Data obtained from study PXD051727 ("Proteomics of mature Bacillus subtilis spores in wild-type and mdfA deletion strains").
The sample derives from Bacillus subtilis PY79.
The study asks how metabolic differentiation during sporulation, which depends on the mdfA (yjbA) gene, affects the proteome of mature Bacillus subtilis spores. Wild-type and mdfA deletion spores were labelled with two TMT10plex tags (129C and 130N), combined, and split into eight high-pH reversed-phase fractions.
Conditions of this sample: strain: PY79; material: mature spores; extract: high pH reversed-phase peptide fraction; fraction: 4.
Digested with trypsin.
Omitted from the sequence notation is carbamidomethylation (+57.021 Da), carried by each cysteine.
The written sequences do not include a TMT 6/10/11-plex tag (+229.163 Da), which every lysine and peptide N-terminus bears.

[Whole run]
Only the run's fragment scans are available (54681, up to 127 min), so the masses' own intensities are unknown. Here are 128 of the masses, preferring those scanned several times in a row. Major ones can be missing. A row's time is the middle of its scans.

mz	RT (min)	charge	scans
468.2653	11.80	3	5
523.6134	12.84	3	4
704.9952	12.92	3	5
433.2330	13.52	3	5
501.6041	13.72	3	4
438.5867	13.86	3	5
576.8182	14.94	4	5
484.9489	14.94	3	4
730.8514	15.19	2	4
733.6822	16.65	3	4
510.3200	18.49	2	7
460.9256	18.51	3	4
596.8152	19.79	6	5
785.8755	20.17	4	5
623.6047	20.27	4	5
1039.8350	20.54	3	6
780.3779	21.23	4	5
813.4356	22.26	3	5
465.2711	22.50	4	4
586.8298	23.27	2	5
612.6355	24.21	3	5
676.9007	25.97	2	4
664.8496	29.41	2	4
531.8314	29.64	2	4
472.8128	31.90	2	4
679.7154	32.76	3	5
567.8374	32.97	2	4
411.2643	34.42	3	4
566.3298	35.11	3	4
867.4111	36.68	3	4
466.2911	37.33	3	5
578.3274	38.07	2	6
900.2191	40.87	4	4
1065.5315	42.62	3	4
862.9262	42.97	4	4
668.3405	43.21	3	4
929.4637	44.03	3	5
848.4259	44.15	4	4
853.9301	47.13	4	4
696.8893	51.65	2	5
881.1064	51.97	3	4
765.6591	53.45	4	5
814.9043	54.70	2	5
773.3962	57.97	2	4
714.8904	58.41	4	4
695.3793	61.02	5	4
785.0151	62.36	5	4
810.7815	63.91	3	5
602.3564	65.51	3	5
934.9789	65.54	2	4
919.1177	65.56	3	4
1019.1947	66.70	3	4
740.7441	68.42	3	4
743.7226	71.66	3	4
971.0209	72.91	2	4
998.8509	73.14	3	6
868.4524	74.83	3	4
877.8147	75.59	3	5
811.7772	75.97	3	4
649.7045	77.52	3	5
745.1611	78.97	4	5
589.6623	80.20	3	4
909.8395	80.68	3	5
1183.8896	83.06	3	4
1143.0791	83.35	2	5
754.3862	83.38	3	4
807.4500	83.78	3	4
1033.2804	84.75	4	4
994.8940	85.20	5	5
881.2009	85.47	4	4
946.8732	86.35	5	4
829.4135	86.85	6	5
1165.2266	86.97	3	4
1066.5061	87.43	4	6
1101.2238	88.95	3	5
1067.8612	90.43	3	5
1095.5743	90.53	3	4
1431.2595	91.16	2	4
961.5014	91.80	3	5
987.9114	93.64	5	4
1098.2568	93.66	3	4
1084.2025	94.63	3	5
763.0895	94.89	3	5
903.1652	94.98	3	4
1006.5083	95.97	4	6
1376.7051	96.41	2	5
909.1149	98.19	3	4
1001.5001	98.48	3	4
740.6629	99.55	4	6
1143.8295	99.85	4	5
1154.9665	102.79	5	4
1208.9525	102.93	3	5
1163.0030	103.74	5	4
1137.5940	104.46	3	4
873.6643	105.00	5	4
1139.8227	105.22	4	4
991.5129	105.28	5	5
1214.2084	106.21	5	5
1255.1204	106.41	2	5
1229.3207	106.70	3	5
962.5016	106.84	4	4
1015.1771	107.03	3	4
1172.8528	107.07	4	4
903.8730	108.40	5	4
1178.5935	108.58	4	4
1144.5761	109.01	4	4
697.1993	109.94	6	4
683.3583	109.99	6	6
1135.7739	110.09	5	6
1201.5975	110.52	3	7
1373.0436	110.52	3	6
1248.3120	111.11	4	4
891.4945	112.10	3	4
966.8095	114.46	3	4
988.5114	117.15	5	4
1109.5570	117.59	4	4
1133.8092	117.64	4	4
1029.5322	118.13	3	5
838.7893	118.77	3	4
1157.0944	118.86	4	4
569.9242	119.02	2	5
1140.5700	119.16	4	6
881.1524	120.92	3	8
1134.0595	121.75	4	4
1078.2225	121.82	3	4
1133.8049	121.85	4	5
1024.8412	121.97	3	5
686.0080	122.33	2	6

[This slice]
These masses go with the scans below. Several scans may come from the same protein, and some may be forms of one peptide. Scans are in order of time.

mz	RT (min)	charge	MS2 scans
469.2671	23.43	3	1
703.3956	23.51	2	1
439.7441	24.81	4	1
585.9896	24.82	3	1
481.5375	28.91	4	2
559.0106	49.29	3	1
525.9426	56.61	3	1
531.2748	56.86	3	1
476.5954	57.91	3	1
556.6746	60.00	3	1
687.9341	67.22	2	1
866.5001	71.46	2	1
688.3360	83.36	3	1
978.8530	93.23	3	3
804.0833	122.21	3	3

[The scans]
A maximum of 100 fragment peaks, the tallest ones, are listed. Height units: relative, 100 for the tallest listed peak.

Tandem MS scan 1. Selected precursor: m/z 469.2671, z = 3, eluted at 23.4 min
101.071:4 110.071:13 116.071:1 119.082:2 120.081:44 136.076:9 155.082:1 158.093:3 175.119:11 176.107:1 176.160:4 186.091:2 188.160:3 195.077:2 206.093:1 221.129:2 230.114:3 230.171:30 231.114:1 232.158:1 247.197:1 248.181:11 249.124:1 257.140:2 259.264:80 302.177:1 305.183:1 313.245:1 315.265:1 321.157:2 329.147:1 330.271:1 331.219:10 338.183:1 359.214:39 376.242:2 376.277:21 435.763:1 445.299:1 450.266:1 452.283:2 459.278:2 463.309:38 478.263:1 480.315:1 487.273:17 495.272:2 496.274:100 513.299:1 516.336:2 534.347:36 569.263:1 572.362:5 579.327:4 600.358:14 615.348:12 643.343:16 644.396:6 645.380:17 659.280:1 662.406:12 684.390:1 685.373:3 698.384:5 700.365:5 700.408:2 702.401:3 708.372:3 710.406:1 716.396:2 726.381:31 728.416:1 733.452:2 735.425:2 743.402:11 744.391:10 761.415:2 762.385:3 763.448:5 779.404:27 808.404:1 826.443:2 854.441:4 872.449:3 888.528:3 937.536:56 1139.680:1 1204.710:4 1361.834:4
Peptide: EHFTQASK
Confidence: 0.99
Peak assignments: y1 +K at 376.277; y2 +S at 463.309; y2^2 at 232.158; y3 +A at 534.347; y4 +Q at 662.406; y5 +T at 763.448; b1 +E at 359.214; b2 +H at 496.274; b3 +F at 643.343; b4 +T at 744.391; b5 +Q at 872.449; y2-H2O at 445.299; y3-H2O at 516.336; y4-H2O at 644.396; y4-NH3 at 645.380; b2-H2O at 478.263; b4-H2O at 726.381; b5-H2O at 854.441; a1 at 331.219; a3 at 615.348; a4 at 716.396; int FT-CO at 221.129; int TQ at 230.114; int FT-H2O at 231.114; int FT at 249.124; Q immonium at 101.071; H immonium at 110.071; F immonium at 120.081; whole tag at 230.171

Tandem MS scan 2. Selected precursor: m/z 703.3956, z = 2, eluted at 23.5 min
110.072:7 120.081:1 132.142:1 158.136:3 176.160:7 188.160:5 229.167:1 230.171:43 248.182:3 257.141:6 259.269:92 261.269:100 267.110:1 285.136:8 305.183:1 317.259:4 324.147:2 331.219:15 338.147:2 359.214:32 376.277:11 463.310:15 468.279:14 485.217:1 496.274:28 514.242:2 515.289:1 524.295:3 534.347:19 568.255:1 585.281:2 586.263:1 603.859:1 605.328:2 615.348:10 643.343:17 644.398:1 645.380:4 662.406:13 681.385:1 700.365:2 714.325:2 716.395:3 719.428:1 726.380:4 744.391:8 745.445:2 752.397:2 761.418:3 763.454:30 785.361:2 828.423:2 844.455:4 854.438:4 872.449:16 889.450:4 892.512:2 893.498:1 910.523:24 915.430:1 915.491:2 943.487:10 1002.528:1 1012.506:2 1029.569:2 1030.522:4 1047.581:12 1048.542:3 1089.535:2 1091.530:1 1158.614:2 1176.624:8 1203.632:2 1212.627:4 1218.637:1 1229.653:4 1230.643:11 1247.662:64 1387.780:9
The same neutral mass as scan 1, in a different charge state and at about the same time. Shared peaks include that scan's b3, b4, b5, y1, y2, y3, y4 and y5.
Peptide: EHFTQASK
Confidence: 0.99
Peak assignments: y1 +K at 376.277; y2 +S at 463.310; y3 +A at 534.347; y4 +Q at 662.406; y5 +T at 763.454; y6 +F at 910.523; y7 +H at 1047.581; y7^2 at 524.295; b1 +E at 359.214; b2 +H at 496.274; b3 +F at 643.343; b4 +T at 744.391; b5 +Q at 872.449; b6 +A at 943.487; b7 +S at 1030.522; y4-H2O at 644.398; y4-NH3 at 645.380; y5-H2O at 745.445; y6-H2O at 892.512; y6-NH3 at 893.498; y7-H2O at 1029.569; y7-H2O^2 at 515.289; b4-H2O at 726.380; b5-H2O at 854.438; b7-H2O at 1012.506; a1 at 331.219; a2 at 468.279; a3 at 615.348; a4 at 716.395; a5 at 844.455; a6 at 915.491; a7 at 1002.528; int HF-CO at 257.141; int HF at 285.136; int HFTQ at 514.242; H immonium at 110.072; F immonium at 120.081; whole tag at 230.171

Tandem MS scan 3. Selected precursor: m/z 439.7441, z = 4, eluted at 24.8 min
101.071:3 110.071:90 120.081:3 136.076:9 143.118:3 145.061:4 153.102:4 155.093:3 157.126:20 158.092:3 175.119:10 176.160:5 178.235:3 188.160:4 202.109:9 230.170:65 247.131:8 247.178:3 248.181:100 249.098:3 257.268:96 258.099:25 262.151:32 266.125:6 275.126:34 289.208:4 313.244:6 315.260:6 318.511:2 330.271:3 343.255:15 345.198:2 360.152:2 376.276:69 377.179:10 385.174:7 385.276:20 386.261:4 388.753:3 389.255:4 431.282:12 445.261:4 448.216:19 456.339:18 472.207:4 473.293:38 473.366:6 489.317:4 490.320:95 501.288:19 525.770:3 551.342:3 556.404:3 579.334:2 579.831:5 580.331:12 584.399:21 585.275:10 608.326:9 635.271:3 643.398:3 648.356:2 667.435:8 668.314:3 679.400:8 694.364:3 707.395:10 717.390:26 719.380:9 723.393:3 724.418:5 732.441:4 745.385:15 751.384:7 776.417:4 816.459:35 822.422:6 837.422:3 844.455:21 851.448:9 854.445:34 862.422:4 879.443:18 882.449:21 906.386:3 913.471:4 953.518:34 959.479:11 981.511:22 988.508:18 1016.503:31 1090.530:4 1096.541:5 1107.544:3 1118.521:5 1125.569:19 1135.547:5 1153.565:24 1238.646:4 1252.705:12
Peptide: HHQSYVDGLNK
Confidence: 0.99
Peak assignments: y1 +K at 376.276; y2 +N at 490.320; b4 at 719.380; b5 +Y at 882.449; b6 +V at 981.511; b7 +D at 1096.541; b8 +G at 1153.565; y2-NH3 at 473.293; y4-NH3 at 643.398; b8-H2O at 1135.547; a5 at 854.445; a6 at 953.518; a8 at 1125.569; Q immonium at 101.071; H immonium at 110.071; Y immonium at 136.076; whole tag at 230.170

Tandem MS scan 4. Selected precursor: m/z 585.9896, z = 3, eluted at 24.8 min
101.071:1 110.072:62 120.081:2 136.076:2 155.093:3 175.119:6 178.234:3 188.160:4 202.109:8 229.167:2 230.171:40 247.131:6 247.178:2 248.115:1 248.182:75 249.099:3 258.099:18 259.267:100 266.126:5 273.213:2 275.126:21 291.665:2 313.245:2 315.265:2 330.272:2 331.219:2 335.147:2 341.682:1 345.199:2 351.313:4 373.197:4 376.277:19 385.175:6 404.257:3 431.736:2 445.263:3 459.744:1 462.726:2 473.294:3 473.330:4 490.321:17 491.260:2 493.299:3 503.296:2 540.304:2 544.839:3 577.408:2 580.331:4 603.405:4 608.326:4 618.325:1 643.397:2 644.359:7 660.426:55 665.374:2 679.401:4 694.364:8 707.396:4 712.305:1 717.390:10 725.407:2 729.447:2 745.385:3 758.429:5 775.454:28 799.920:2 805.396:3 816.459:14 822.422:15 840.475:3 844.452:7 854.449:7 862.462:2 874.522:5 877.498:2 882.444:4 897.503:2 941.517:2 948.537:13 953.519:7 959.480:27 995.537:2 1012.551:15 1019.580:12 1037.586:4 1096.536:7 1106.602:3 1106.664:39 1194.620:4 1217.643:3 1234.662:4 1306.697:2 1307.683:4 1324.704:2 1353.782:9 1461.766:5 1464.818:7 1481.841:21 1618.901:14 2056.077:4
Same neutral mass as scan 3, in a different charge state and at about the same time. The peaks in common include that scan's b5, b7, y1 and y2.
Peptide: HHQSYVDGLNK
Confidence: 0.99
Peak assignments: y1 +K at 376.277; y2 +N at 490.321; y3 +L at 603.405; y4 +G at 660.426; y5 +D at 775.454; y6 +V at 874.522; y7 +Y at 1037.586; b5 at 882.444; b6^2 +V at 491.260; b7 +D at 1096.536; y2-NH3 at 473.294; y4-NH3 at 643.397; y5-NH3 at 758.429; y7-H2O at 1019.580; y8-H2O at 1106.602; y9-H2O at 1234.662; y9-NH3^2 at 618.325; a5 at 854.449; Q immonium at 101.071; H immonium at 110.072; Y immonium at 136.076; whole tag at 230.171

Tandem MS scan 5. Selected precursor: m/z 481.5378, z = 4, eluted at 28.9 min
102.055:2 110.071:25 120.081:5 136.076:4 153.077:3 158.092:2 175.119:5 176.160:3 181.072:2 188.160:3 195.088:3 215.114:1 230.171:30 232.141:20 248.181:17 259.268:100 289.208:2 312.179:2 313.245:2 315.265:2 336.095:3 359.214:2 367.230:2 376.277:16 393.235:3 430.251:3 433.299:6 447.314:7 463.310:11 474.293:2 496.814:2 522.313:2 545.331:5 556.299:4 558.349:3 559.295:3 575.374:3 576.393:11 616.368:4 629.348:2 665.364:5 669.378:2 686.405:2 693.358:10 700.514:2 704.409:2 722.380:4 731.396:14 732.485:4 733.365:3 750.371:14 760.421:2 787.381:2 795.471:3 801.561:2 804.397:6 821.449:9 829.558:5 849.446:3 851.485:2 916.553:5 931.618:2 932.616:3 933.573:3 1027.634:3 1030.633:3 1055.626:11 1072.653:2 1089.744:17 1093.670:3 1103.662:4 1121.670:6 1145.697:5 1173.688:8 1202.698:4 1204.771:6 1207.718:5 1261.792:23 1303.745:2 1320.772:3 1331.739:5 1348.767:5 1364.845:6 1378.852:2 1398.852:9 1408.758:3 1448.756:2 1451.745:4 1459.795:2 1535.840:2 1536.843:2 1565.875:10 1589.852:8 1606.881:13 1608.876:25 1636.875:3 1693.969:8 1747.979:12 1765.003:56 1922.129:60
Peptide: EAEKRFEQAK
Confidence: 0.90
Peak assignments: y1 +K at 376.277; y2 +A at 447.314; y3 +Q at 575.374; y4 +E at 704.409; y5 +F at 851.485; y7 +KR at 1364.845; y9^3 +AE at 522.313; b1 +E at 359.214; b2 +A at 430.251; b3 +E at 559.295; b4 +K at 916.553; b5 +R at 1072.653; b7 +FE at 1348.767; y3-NH3 at 558.349; y4-H2O at 686.405; b5-NH3 at 1055.626; b6-NH3 at 1202.698; b7-NH3 at 1331.739; b8-NH3 at 1459.795; a7 at 1320.772; E immonium at 102.055; F immonium at 120.081; whole tag at 230.171

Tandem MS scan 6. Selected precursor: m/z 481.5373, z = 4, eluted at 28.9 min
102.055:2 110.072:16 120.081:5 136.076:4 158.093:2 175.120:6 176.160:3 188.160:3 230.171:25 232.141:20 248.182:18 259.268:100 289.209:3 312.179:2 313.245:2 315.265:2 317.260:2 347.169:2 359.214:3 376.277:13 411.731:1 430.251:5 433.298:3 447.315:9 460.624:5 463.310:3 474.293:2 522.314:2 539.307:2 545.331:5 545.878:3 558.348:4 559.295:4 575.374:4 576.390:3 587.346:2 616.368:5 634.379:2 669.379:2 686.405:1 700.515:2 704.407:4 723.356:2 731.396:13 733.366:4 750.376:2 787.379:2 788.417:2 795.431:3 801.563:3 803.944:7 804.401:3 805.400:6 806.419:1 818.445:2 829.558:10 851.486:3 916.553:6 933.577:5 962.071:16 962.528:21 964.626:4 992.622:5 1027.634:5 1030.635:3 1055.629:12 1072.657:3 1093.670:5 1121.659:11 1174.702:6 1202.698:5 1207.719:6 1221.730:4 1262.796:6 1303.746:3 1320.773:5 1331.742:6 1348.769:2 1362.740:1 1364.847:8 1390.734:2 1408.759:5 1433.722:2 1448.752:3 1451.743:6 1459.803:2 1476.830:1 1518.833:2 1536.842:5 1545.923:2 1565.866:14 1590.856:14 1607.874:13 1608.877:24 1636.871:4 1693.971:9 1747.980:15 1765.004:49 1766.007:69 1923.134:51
Same precursor as scan 5 and at about the same time. Recurring here: that scan's b5, b7, y1, y2, y3, y5, y7 and y9^3.
Peptide: EAEKRFEQAK
Confidence: 0.90
Peak assignments: y1 +K at 376.277; y2 +A at 447.315; y3 +Q at 575.374; y5 +FE at 851.486; y7 +KR at 1364.847; y9^3 +AE at 522.314; b1 +E at 359.214; b2 +A at 430.251; b3 +E at 559.295; b4 +K at 916.553; b5 +R at 1072.657; b7 +FE at 1348.769; b8 +Q at 1476.830; y3-NH3 at 558.348; y4-H2O at 686.405; b5-NH3 at 1055.629; b6-NH3 at 1202.698; b7-NH3 at 1331.742; b8-NH3 at 1459.803; a7 at 1320.773; p^2 at 962.071; p at 1923.134; E immonium at 102.055; F immonium at 120.081; whole tag at 230.171

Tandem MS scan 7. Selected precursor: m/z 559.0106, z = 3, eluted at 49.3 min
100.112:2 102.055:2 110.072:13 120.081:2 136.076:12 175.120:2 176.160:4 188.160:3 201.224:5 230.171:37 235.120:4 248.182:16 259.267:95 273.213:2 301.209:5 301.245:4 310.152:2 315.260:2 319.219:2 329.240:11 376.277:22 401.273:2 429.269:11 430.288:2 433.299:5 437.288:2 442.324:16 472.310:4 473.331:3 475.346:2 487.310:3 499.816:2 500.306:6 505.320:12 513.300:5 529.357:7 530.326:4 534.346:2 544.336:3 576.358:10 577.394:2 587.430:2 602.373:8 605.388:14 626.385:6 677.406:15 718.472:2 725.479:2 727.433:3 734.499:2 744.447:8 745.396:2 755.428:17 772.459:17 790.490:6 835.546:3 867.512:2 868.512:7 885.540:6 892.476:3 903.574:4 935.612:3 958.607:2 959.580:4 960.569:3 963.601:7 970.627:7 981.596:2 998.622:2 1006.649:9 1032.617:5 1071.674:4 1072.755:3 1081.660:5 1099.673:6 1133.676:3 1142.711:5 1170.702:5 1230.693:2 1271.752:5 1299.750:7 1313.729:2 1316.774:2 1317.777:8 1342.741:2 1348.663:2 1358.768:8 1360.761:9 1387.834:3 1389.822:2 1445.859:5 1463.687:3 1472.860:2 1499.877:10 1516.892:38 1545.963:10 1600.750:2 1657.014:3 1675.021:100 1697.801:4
Peptide: SGRLEILTAEK
Confidence: 0.99
Peak assignments: y1 +K at 376.277; y2 +E at 505.320; y3 +A at 576.358; y4 +T at 677.406; y5 +L at 790.490; y6 +I at 903.574; y7 +E at 1032.617; b3 +SGR at 530.326; b5 +LE at 772.459; b6 +I at 885.540; b7 +L at 998.622; b7^2 at 499.816; b8 +T at 1099.673; b9 +A at 1170.702; b10 +E at 1299.750; y2-H2O at 487.310; b3-NH3 at 513.300; b4-NH3 at 626.385; b5-NH3 at 755.428; b6-NH3 at 868.512; b7-NH3 at 981.596; b8-H2O at 1081.660; a7 at 970.627; a8 at 1071.674; a9 at 1142.711; a10 at 1271.752; p at 1675.021; E immonium at 102.055; whole tag at 230.171

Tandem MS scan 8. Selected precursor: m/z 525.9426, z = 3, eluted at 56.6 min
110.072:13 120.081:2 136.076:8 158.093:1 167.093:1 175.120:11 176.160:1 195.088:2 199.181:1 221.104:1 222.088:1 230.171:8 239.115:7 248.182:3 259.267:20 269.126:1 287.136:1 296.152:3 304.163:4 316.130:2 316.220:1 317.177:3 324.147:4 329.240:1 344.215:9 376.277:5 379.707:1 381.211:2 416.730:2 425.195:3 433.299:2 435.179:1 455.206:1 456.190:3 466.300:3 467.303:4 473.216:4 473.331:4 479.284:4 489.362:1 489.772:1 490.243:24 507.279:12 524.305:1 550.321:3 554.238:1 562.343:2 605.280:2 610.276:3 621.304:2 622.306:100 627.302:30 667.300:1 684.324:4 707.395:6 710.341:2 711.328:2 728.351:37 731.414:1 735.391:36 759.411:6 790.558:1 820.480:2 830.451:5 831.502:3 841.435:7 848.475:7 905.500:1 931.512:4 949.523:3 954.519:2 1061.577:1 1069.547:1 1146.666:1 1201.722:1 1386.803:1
Peptide: NYDLITHWER
Confidence: 0.99
Peak assignments: y1 +R at 175.120; y2 +E at 304.163; y3 +W at 490.243; y4 +H at 627.302; y5 +T at 728.351; y6 +I at 841.435; y7 +L at 954.519; y8 +D at 1069.547; b1 +N at 344.215; b2 +Y at 507.279; b3 +D at 622.306; b4 +L at 735.391; b5 +I at 848.475; b6 +T at 949.523; y1-NH3 at 158.093; y2-NH3 at 287.136; y3-NH3 at 473.216; y4-NH3 at 610.276; y5-H2O at 710.341; y5-NH3 at 711.328; b3-NH3 at 605.280; b6-H2O at 931.512; a1 at 316.220; a2 at 479.284; a4 at 707.395; a5 at 820.480; int TH-H2O at 221.104; int TH at 239.115; int HW-CO at 296.152; int WE at 316.130; int HW at 324.147; int THW at 425.195; int THWE at 554.238; H immonium at 110.072; Y immonium at 136.076; whole tag at 230.171

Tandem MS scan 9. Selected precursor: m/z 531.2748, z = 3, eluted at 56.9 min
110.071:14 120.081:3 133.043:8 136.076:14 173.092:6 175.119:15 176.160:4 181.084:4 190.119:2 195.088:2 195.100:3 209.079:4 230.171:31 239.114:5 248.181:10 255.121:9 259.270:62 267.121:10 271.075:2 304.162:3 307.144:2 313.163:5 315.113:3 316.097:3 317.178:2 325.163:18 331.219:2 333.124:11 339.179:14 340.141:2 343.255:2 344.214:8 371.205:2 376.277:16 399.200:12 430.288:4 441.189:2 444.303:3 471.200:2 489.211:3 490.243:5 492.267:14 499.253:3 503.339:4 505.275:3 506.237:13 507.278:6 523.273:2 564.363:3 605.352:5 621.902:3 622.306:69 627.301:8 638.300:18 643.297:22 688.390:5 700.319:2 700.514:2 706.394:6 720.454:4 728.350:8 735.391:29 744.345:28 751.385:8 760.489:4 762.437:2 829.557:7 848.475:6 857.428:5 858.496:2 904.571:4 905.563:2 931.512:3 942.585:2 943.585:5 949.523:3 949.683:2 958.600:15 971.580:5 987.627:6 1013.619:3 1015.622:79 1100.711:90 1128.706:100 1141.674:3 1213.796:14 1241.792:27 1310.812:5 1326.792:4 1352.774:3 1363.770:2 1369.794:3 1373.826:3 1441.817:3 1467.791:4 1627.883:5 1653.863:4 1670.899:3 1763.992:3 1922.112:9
Against scan 8, this peptide measures about 16.00 Da heavier. Shared peaks include that scan's b1, b2, b3, b4, b5, b6, y1 and y2. Moved by the same mass: that scan's y3 to 506.237, y4 to 643.297, y5 to 744.345, y6 to 857.428.
Peptide: NYDLITHW[Oxidation]ER
Confidence: 0.75
Peak assignments: y1 +R at 175.119; y2 +E at 304.162; y3 +W[Oxidation] at 506.237; y4 +H at 643.297; y5 +T at 744.345; y6 +I at 857.428; b1 +N at 344.214; b2 +Y at 507.278; b3 +D at 622.306; b4 +L at 735.391; b5 +I at 848.475; b6 +T at 949.523; y3-NH3 at 489.211; b6-H2O at 931.512; int THW[Oxidation] at 441.189; H immonium at 110.071; Y immonium at 136.076; whole tag at 230.171

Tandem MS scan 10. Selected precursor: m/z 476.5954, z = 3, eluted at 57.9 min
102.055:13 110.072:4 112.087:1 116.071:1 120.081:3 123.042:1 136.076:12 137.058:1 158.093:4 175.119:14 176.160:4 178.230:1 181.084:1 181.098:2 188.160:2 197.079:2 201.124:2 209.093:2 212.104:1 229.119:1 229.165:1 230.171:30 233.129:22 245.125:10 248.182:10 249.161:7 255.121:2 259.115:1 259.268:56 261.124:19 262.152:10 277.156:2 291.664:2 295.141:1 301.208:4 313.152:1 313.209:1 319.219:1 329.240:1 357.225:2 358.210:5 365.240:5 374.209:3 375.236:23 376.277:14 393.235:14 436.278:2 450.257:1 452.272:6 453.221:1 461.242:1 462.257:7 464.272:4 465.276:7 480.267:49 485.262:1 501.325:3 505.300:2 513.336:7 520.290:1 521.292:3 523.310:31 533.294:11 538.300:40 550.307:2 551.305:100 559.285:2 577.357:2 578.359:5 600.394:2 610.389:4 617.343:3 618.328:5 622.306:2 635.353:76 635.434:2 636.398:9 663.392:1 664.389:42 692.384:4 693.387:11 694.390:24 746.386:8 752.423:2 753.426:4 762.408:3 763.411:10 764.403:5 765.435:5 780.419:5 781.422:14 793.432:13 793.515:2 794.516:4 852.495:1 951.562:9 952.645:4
Peptide: YSALEPYISR
Confidence: 0.99
Peak assignments: y1 +R at 175.119; y2 +S at 262.152; y3 +I at 375.236; y4 +Y at 538.300; y5 +P at 635.353; y6 +E at 764.403; b1 +Y at 393.235; b2 +S at 480.267; b3 +A at 551.305; b4 +L at 664.389; b5 +E at 793.432; y1-NH3 at 158.093; y2-NH3 at 245.125; y3-H2O at 357.225; y3-NH3 at 358.210; y4-H2O at 520.290; y5-H2O at 617.343; y5-NH3 at 618.328; y6-H2O at 746.386; b2-H2O at 462.257; b3-H2O at 533.294; a1 at 365.240; a2 at 452.272; a3 at 523.310; a4 at 636.398; a5 at 765.435; int IS at 201.124; int PY-CO at 233.129; int YI-CO at 249.161; int PY at 261.124; int YI at 277.156; int PYI at 374.209; int PYIS at 461.242; E immonium at 102.055; R-NH3 immonium at 112.087; Y immonium at 136.076; whole tag at 230.171

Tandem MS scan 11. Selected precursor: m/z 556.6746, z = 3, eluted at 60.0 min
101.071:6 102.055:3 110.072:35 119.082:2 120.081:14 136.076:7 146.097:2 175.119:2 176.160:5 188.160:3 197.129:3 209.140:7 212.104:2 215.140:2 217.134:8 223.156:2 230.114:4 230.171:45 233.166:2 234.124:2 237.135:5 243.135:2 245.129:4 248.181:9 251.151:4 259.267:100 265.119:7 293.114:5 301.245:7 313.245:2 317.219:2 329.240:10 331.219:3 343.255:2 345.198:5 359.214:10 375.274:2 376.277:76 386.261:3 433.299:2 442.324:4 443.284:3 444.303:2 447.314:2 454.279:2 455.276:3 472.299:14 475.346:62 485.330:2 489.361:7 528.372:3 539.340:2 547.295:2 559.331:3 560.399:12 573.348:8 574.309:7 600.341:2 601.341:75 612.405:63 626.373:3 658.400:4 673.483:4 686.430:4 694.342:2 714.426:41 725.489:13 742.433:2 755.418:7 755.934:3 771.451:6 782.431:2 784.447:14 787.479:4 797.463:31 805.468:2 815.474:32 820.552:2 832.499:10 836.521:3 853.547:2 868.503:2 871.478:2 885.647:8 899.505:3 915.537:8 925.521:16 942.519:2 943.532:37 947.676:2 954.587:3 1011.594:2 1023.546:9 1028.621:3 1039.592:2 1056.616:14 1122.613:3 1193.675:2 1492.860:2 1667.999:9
Peptide: ELEITQLHVK
Confidence: 0.99
Peak assignments: y1 +K at 376.277; y2 +V at 475.346; y3 +H at 612.405; y4 +L at 725.489; y5 +Q at 853.547; y6 +T at 954.587; b1 +E at 359.214; b2 +L at 472.299; b3 +E at 601.341; b4 +I at 714.426; b5 +T at 815.474; b6 +Q at 943.532; b7 +L at 1056.616; b8 +H at 1193.675; y5-NH3 at 836.521; b5-H2O at 797.463; b6-H2O at 925.521; b7-NH3 at 1039.592; a1 at 331.219; a2 at 444.303; a3 at 573.348; a4 at 686.430; a5 at 787.479; a6 at 915.537; a7 at 1028.621; int IT-H2O at 197.129; int HV-CO at 209.140; int TQ-H2O at 212.104; int IT at 215.140; int LH-CO at 223.156; int TQ at 230.114; int HV at 237.135; int LE at 243.135; int LH at 251.151; Q immonium at 101.071; E immonium at 102.055; H immonium at 110.072; whole tag at 230.171

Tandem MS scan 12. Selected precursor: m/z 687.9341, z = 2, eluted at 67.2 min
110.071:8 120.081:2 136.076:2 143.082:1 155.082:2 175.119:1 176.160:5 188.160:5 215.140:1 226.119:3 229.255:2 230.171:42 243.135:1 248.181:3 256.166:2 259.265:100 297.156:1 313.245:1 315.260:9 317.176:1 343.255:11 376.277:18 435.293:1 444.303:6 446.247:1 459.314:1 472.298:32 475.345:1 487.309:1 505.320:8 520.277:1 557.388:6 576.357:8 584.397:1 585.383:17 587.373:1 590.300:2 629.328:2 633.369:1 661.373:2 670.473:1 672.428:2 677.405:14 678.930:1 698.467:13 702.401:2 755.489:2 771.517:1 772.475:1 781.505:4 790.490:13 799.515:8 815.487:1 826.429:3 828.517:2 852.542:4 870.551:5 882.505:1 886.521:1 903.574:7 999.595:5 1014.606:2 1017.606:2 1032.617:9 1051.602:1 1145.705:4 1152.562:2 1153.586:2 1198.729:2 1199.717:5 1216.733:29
Compared with scan 7, the neutral mass is about 300.16 Da lighter. Recurring here: that scan's y1, y2, y3, y4, y5, y6 and y7. Moved by the same mass: that scan's b5 to 472.298 (b2 here), b6 to 585.383 (b3 here), b7 to 698.467 (b4 here), b8 to 799.515 (b5 here), b9 to 870.551 (b6 here).
Peptide: LEILTAEK
Confidence: 0.99
Peak assignments: y1 +K at 376.277; y2 +E at 505.320; y3 +A at 576.357; y4 +T at 677.405; y5 +L at 790.490; y6 +I at 903.574; y7 +E at 1032.617; b1 +L at 343.255; b2 +E at 472.298; b3 +I at 585.383; b4 +L at 698.467; b5 +T at 799.515; b6 +A at 870.551; b7 +E at 999.595; y2-H2O at 487.309; y5-H2O at 772.475; y7-H2O at 1014.606; b5-H2O at 781.505; b6-H2O at 852.542; a1 at 315.260; a2 at 444.303; a3 at 557.388; a4 at 670.473; a5 at 771.517; p-H2O^2 at 678.930; int LT at 215.140; int EI at 243.135; whole tag at 230.171

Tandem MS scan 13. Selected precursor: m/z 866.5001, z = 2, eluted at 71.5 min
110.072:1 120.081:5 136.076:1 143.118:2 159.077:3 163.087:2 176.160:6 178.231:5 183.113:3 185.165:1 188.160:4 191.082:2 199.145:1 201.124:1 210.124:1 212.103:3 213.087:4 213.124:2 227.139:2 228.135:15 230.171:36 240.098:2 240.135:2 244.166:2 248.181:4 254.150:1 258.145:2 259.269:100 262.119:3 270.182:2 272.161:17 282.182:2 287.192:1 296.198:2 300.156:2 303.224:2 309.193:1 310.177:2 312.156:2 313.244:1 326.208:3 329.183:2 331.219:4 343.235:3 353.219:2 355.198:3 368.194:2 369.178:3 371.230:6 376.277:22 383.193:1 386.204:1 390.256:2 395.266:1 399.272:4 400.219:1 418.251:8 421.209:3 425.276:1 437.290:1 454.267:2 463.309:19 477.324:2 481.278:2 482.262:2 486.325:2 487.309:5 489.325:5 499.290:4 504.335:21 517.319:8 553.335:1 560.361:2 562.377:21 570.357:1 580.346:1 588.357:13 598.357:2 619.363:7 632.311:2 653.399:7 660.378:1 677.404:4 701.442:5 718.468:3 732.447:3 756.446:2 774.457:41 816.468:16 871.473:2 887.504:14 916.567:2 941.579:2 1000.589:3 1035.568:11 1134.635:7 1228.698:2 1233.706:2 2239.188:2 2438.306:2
Peptide: unidentified

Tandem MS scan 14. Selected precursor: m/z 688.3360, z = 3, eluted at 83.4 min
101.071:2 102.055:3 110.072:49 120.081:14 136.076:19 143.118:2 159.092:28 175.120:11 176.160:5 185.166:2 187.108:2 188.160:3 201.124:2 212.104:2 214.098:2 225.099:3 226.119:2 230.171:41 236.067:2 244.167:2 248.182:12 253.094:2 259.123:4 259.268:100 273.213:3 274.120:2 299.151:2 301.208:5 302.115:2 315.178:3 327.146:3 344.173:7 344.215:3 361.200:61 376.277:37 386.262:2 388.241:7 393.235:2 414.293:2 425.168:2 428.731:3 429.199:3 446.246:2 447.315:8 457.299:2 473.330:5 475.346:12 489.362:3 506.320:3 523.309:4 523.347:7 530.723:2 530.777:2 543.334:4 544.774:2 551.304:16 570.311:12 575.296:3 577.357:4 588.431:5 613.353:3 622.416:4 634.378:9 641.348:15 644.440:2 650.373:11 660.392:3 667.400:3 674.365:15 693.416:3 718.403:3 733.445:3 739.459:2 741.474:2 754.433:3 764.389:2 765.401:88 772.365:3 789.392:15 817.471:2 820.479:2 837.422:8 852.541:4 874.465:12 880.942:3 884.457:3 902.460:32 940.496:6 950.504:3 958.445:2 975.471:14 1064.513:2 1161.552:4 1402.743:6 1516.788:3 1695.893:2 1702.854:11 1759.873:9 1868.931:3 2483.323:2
Peptide: ASYVDHWWN[Deamidated]VVDWR
Confidence: 0.99
Peak assignments: y1 +R at 175.120; y2 +W at 361.200; y4 +VD at 575.296; y5 +V at 674.365; y6 +N[Deamidated] at 789.392; y7 +W at 975.471; y8 +W at 1161.552; b1 +A at 301.208; b2 +S at 388.241; b3 +Y at 551.304; b4 +V at 650.373; b5 +D at 765.401; b6 +H at 902.460; b7^2 +W at 544.774; y2-NH3 at 344.173; y6-NH3 at 772.365; y7-NH3 at 958.445; b6-H2O at 884.457; a1 at 273.213; a3 at 523.309; a6 at 874.465; int DH-CO at 225.099; int DH at 253.094; int WN[Deamidated]-CO at 274.120; int WN[Deamidated] at 302.115; int N[Deamidated]VVD at 429.199; H immonium at 110.072; Y immonium at 136.076; W immonium at 159.092; whole tag at 230.171

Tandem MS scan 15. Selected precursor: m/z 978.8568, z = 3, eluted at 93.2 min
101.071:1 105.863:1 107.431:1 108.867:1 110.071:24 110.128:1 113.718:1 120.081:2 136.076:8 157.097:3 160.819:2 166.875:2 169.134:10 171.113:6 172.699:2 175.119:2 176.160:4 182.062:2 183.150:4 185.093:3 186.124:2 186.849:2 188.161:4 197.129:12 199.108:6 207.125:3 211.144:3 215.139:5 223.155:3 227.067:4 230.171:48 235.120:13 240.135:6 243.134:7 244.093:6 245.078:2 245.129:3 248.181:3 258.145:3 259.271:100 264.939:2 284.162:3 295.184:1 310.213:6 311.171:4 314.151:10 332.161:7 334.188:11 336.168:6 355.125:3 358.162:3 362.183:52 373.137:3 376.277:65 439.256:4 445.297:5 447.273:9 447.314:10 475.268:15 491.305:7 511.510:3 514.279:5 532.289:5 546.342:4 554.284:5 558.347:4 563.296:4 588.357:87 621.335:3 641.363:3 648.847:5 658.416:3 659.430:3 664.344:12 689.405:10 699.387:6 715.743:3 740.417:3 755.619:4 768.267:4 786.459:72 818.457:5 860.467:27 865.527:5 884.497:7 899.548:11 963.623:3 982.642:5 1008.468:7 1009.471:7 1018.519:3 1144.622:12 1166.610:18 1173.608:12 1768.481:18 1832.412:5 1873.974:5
Peptide: unknown

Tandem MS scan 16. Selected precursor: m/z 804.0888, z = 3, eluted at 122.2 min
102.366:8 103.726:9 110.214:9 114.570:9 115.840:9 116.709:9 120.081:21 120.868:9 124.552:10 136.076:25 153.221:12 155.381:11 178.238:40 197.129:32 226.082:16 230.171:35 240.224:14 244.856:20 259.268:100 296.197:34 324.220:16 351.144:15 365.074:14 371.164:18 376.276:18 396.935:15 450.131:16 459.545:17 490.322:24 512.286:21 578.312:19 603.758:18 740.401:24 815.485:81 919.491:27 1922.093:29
Peptide: none found

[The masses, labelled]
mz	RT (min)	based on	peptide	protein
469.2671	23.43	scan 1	EHFTQASK	sodF
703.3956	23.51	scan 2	EHFTQASK	sodF
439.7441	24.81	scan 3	HHQSYVDGLNK	sodF
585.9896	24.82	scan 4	HHQSYVDGLNK	sodF
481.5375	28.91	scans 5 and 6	EAEKRFEQAK	sodF
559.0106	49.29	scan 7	SGRLEILTAEK	sodF
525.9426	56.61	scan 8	NYDLITHWER	sodF
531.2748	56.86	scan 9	NYDLITHW[Oxidation]ER (uncertain)	sodF, if the peptide is right
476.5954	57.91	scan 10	YSALEPYISR	sodF
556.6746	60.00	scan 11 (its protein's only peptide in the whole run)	ELEITQLHVK	yndD (rests on one peptide)
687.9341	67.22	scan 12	LEILTAEK	sodF
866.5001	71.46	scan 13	no label	-
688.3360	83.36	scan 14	ASYVDHWWN[Deamidated]VVDWR	sodF
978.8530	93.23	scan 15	no label	-
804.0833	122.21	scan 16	no label	-

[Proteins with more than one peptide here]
- Scans 1, 2, 3, 4, 5, 6, 7, 8, 10, 12 and 14: 8 peptides of Probable superoxide dismutase [Fe] (sodF, O35023). These scans cover residues 89-98, 108-118, 131-140, 187-194, 210-220 and 251-274 of its 281 residues. Scan 9 may belong here too.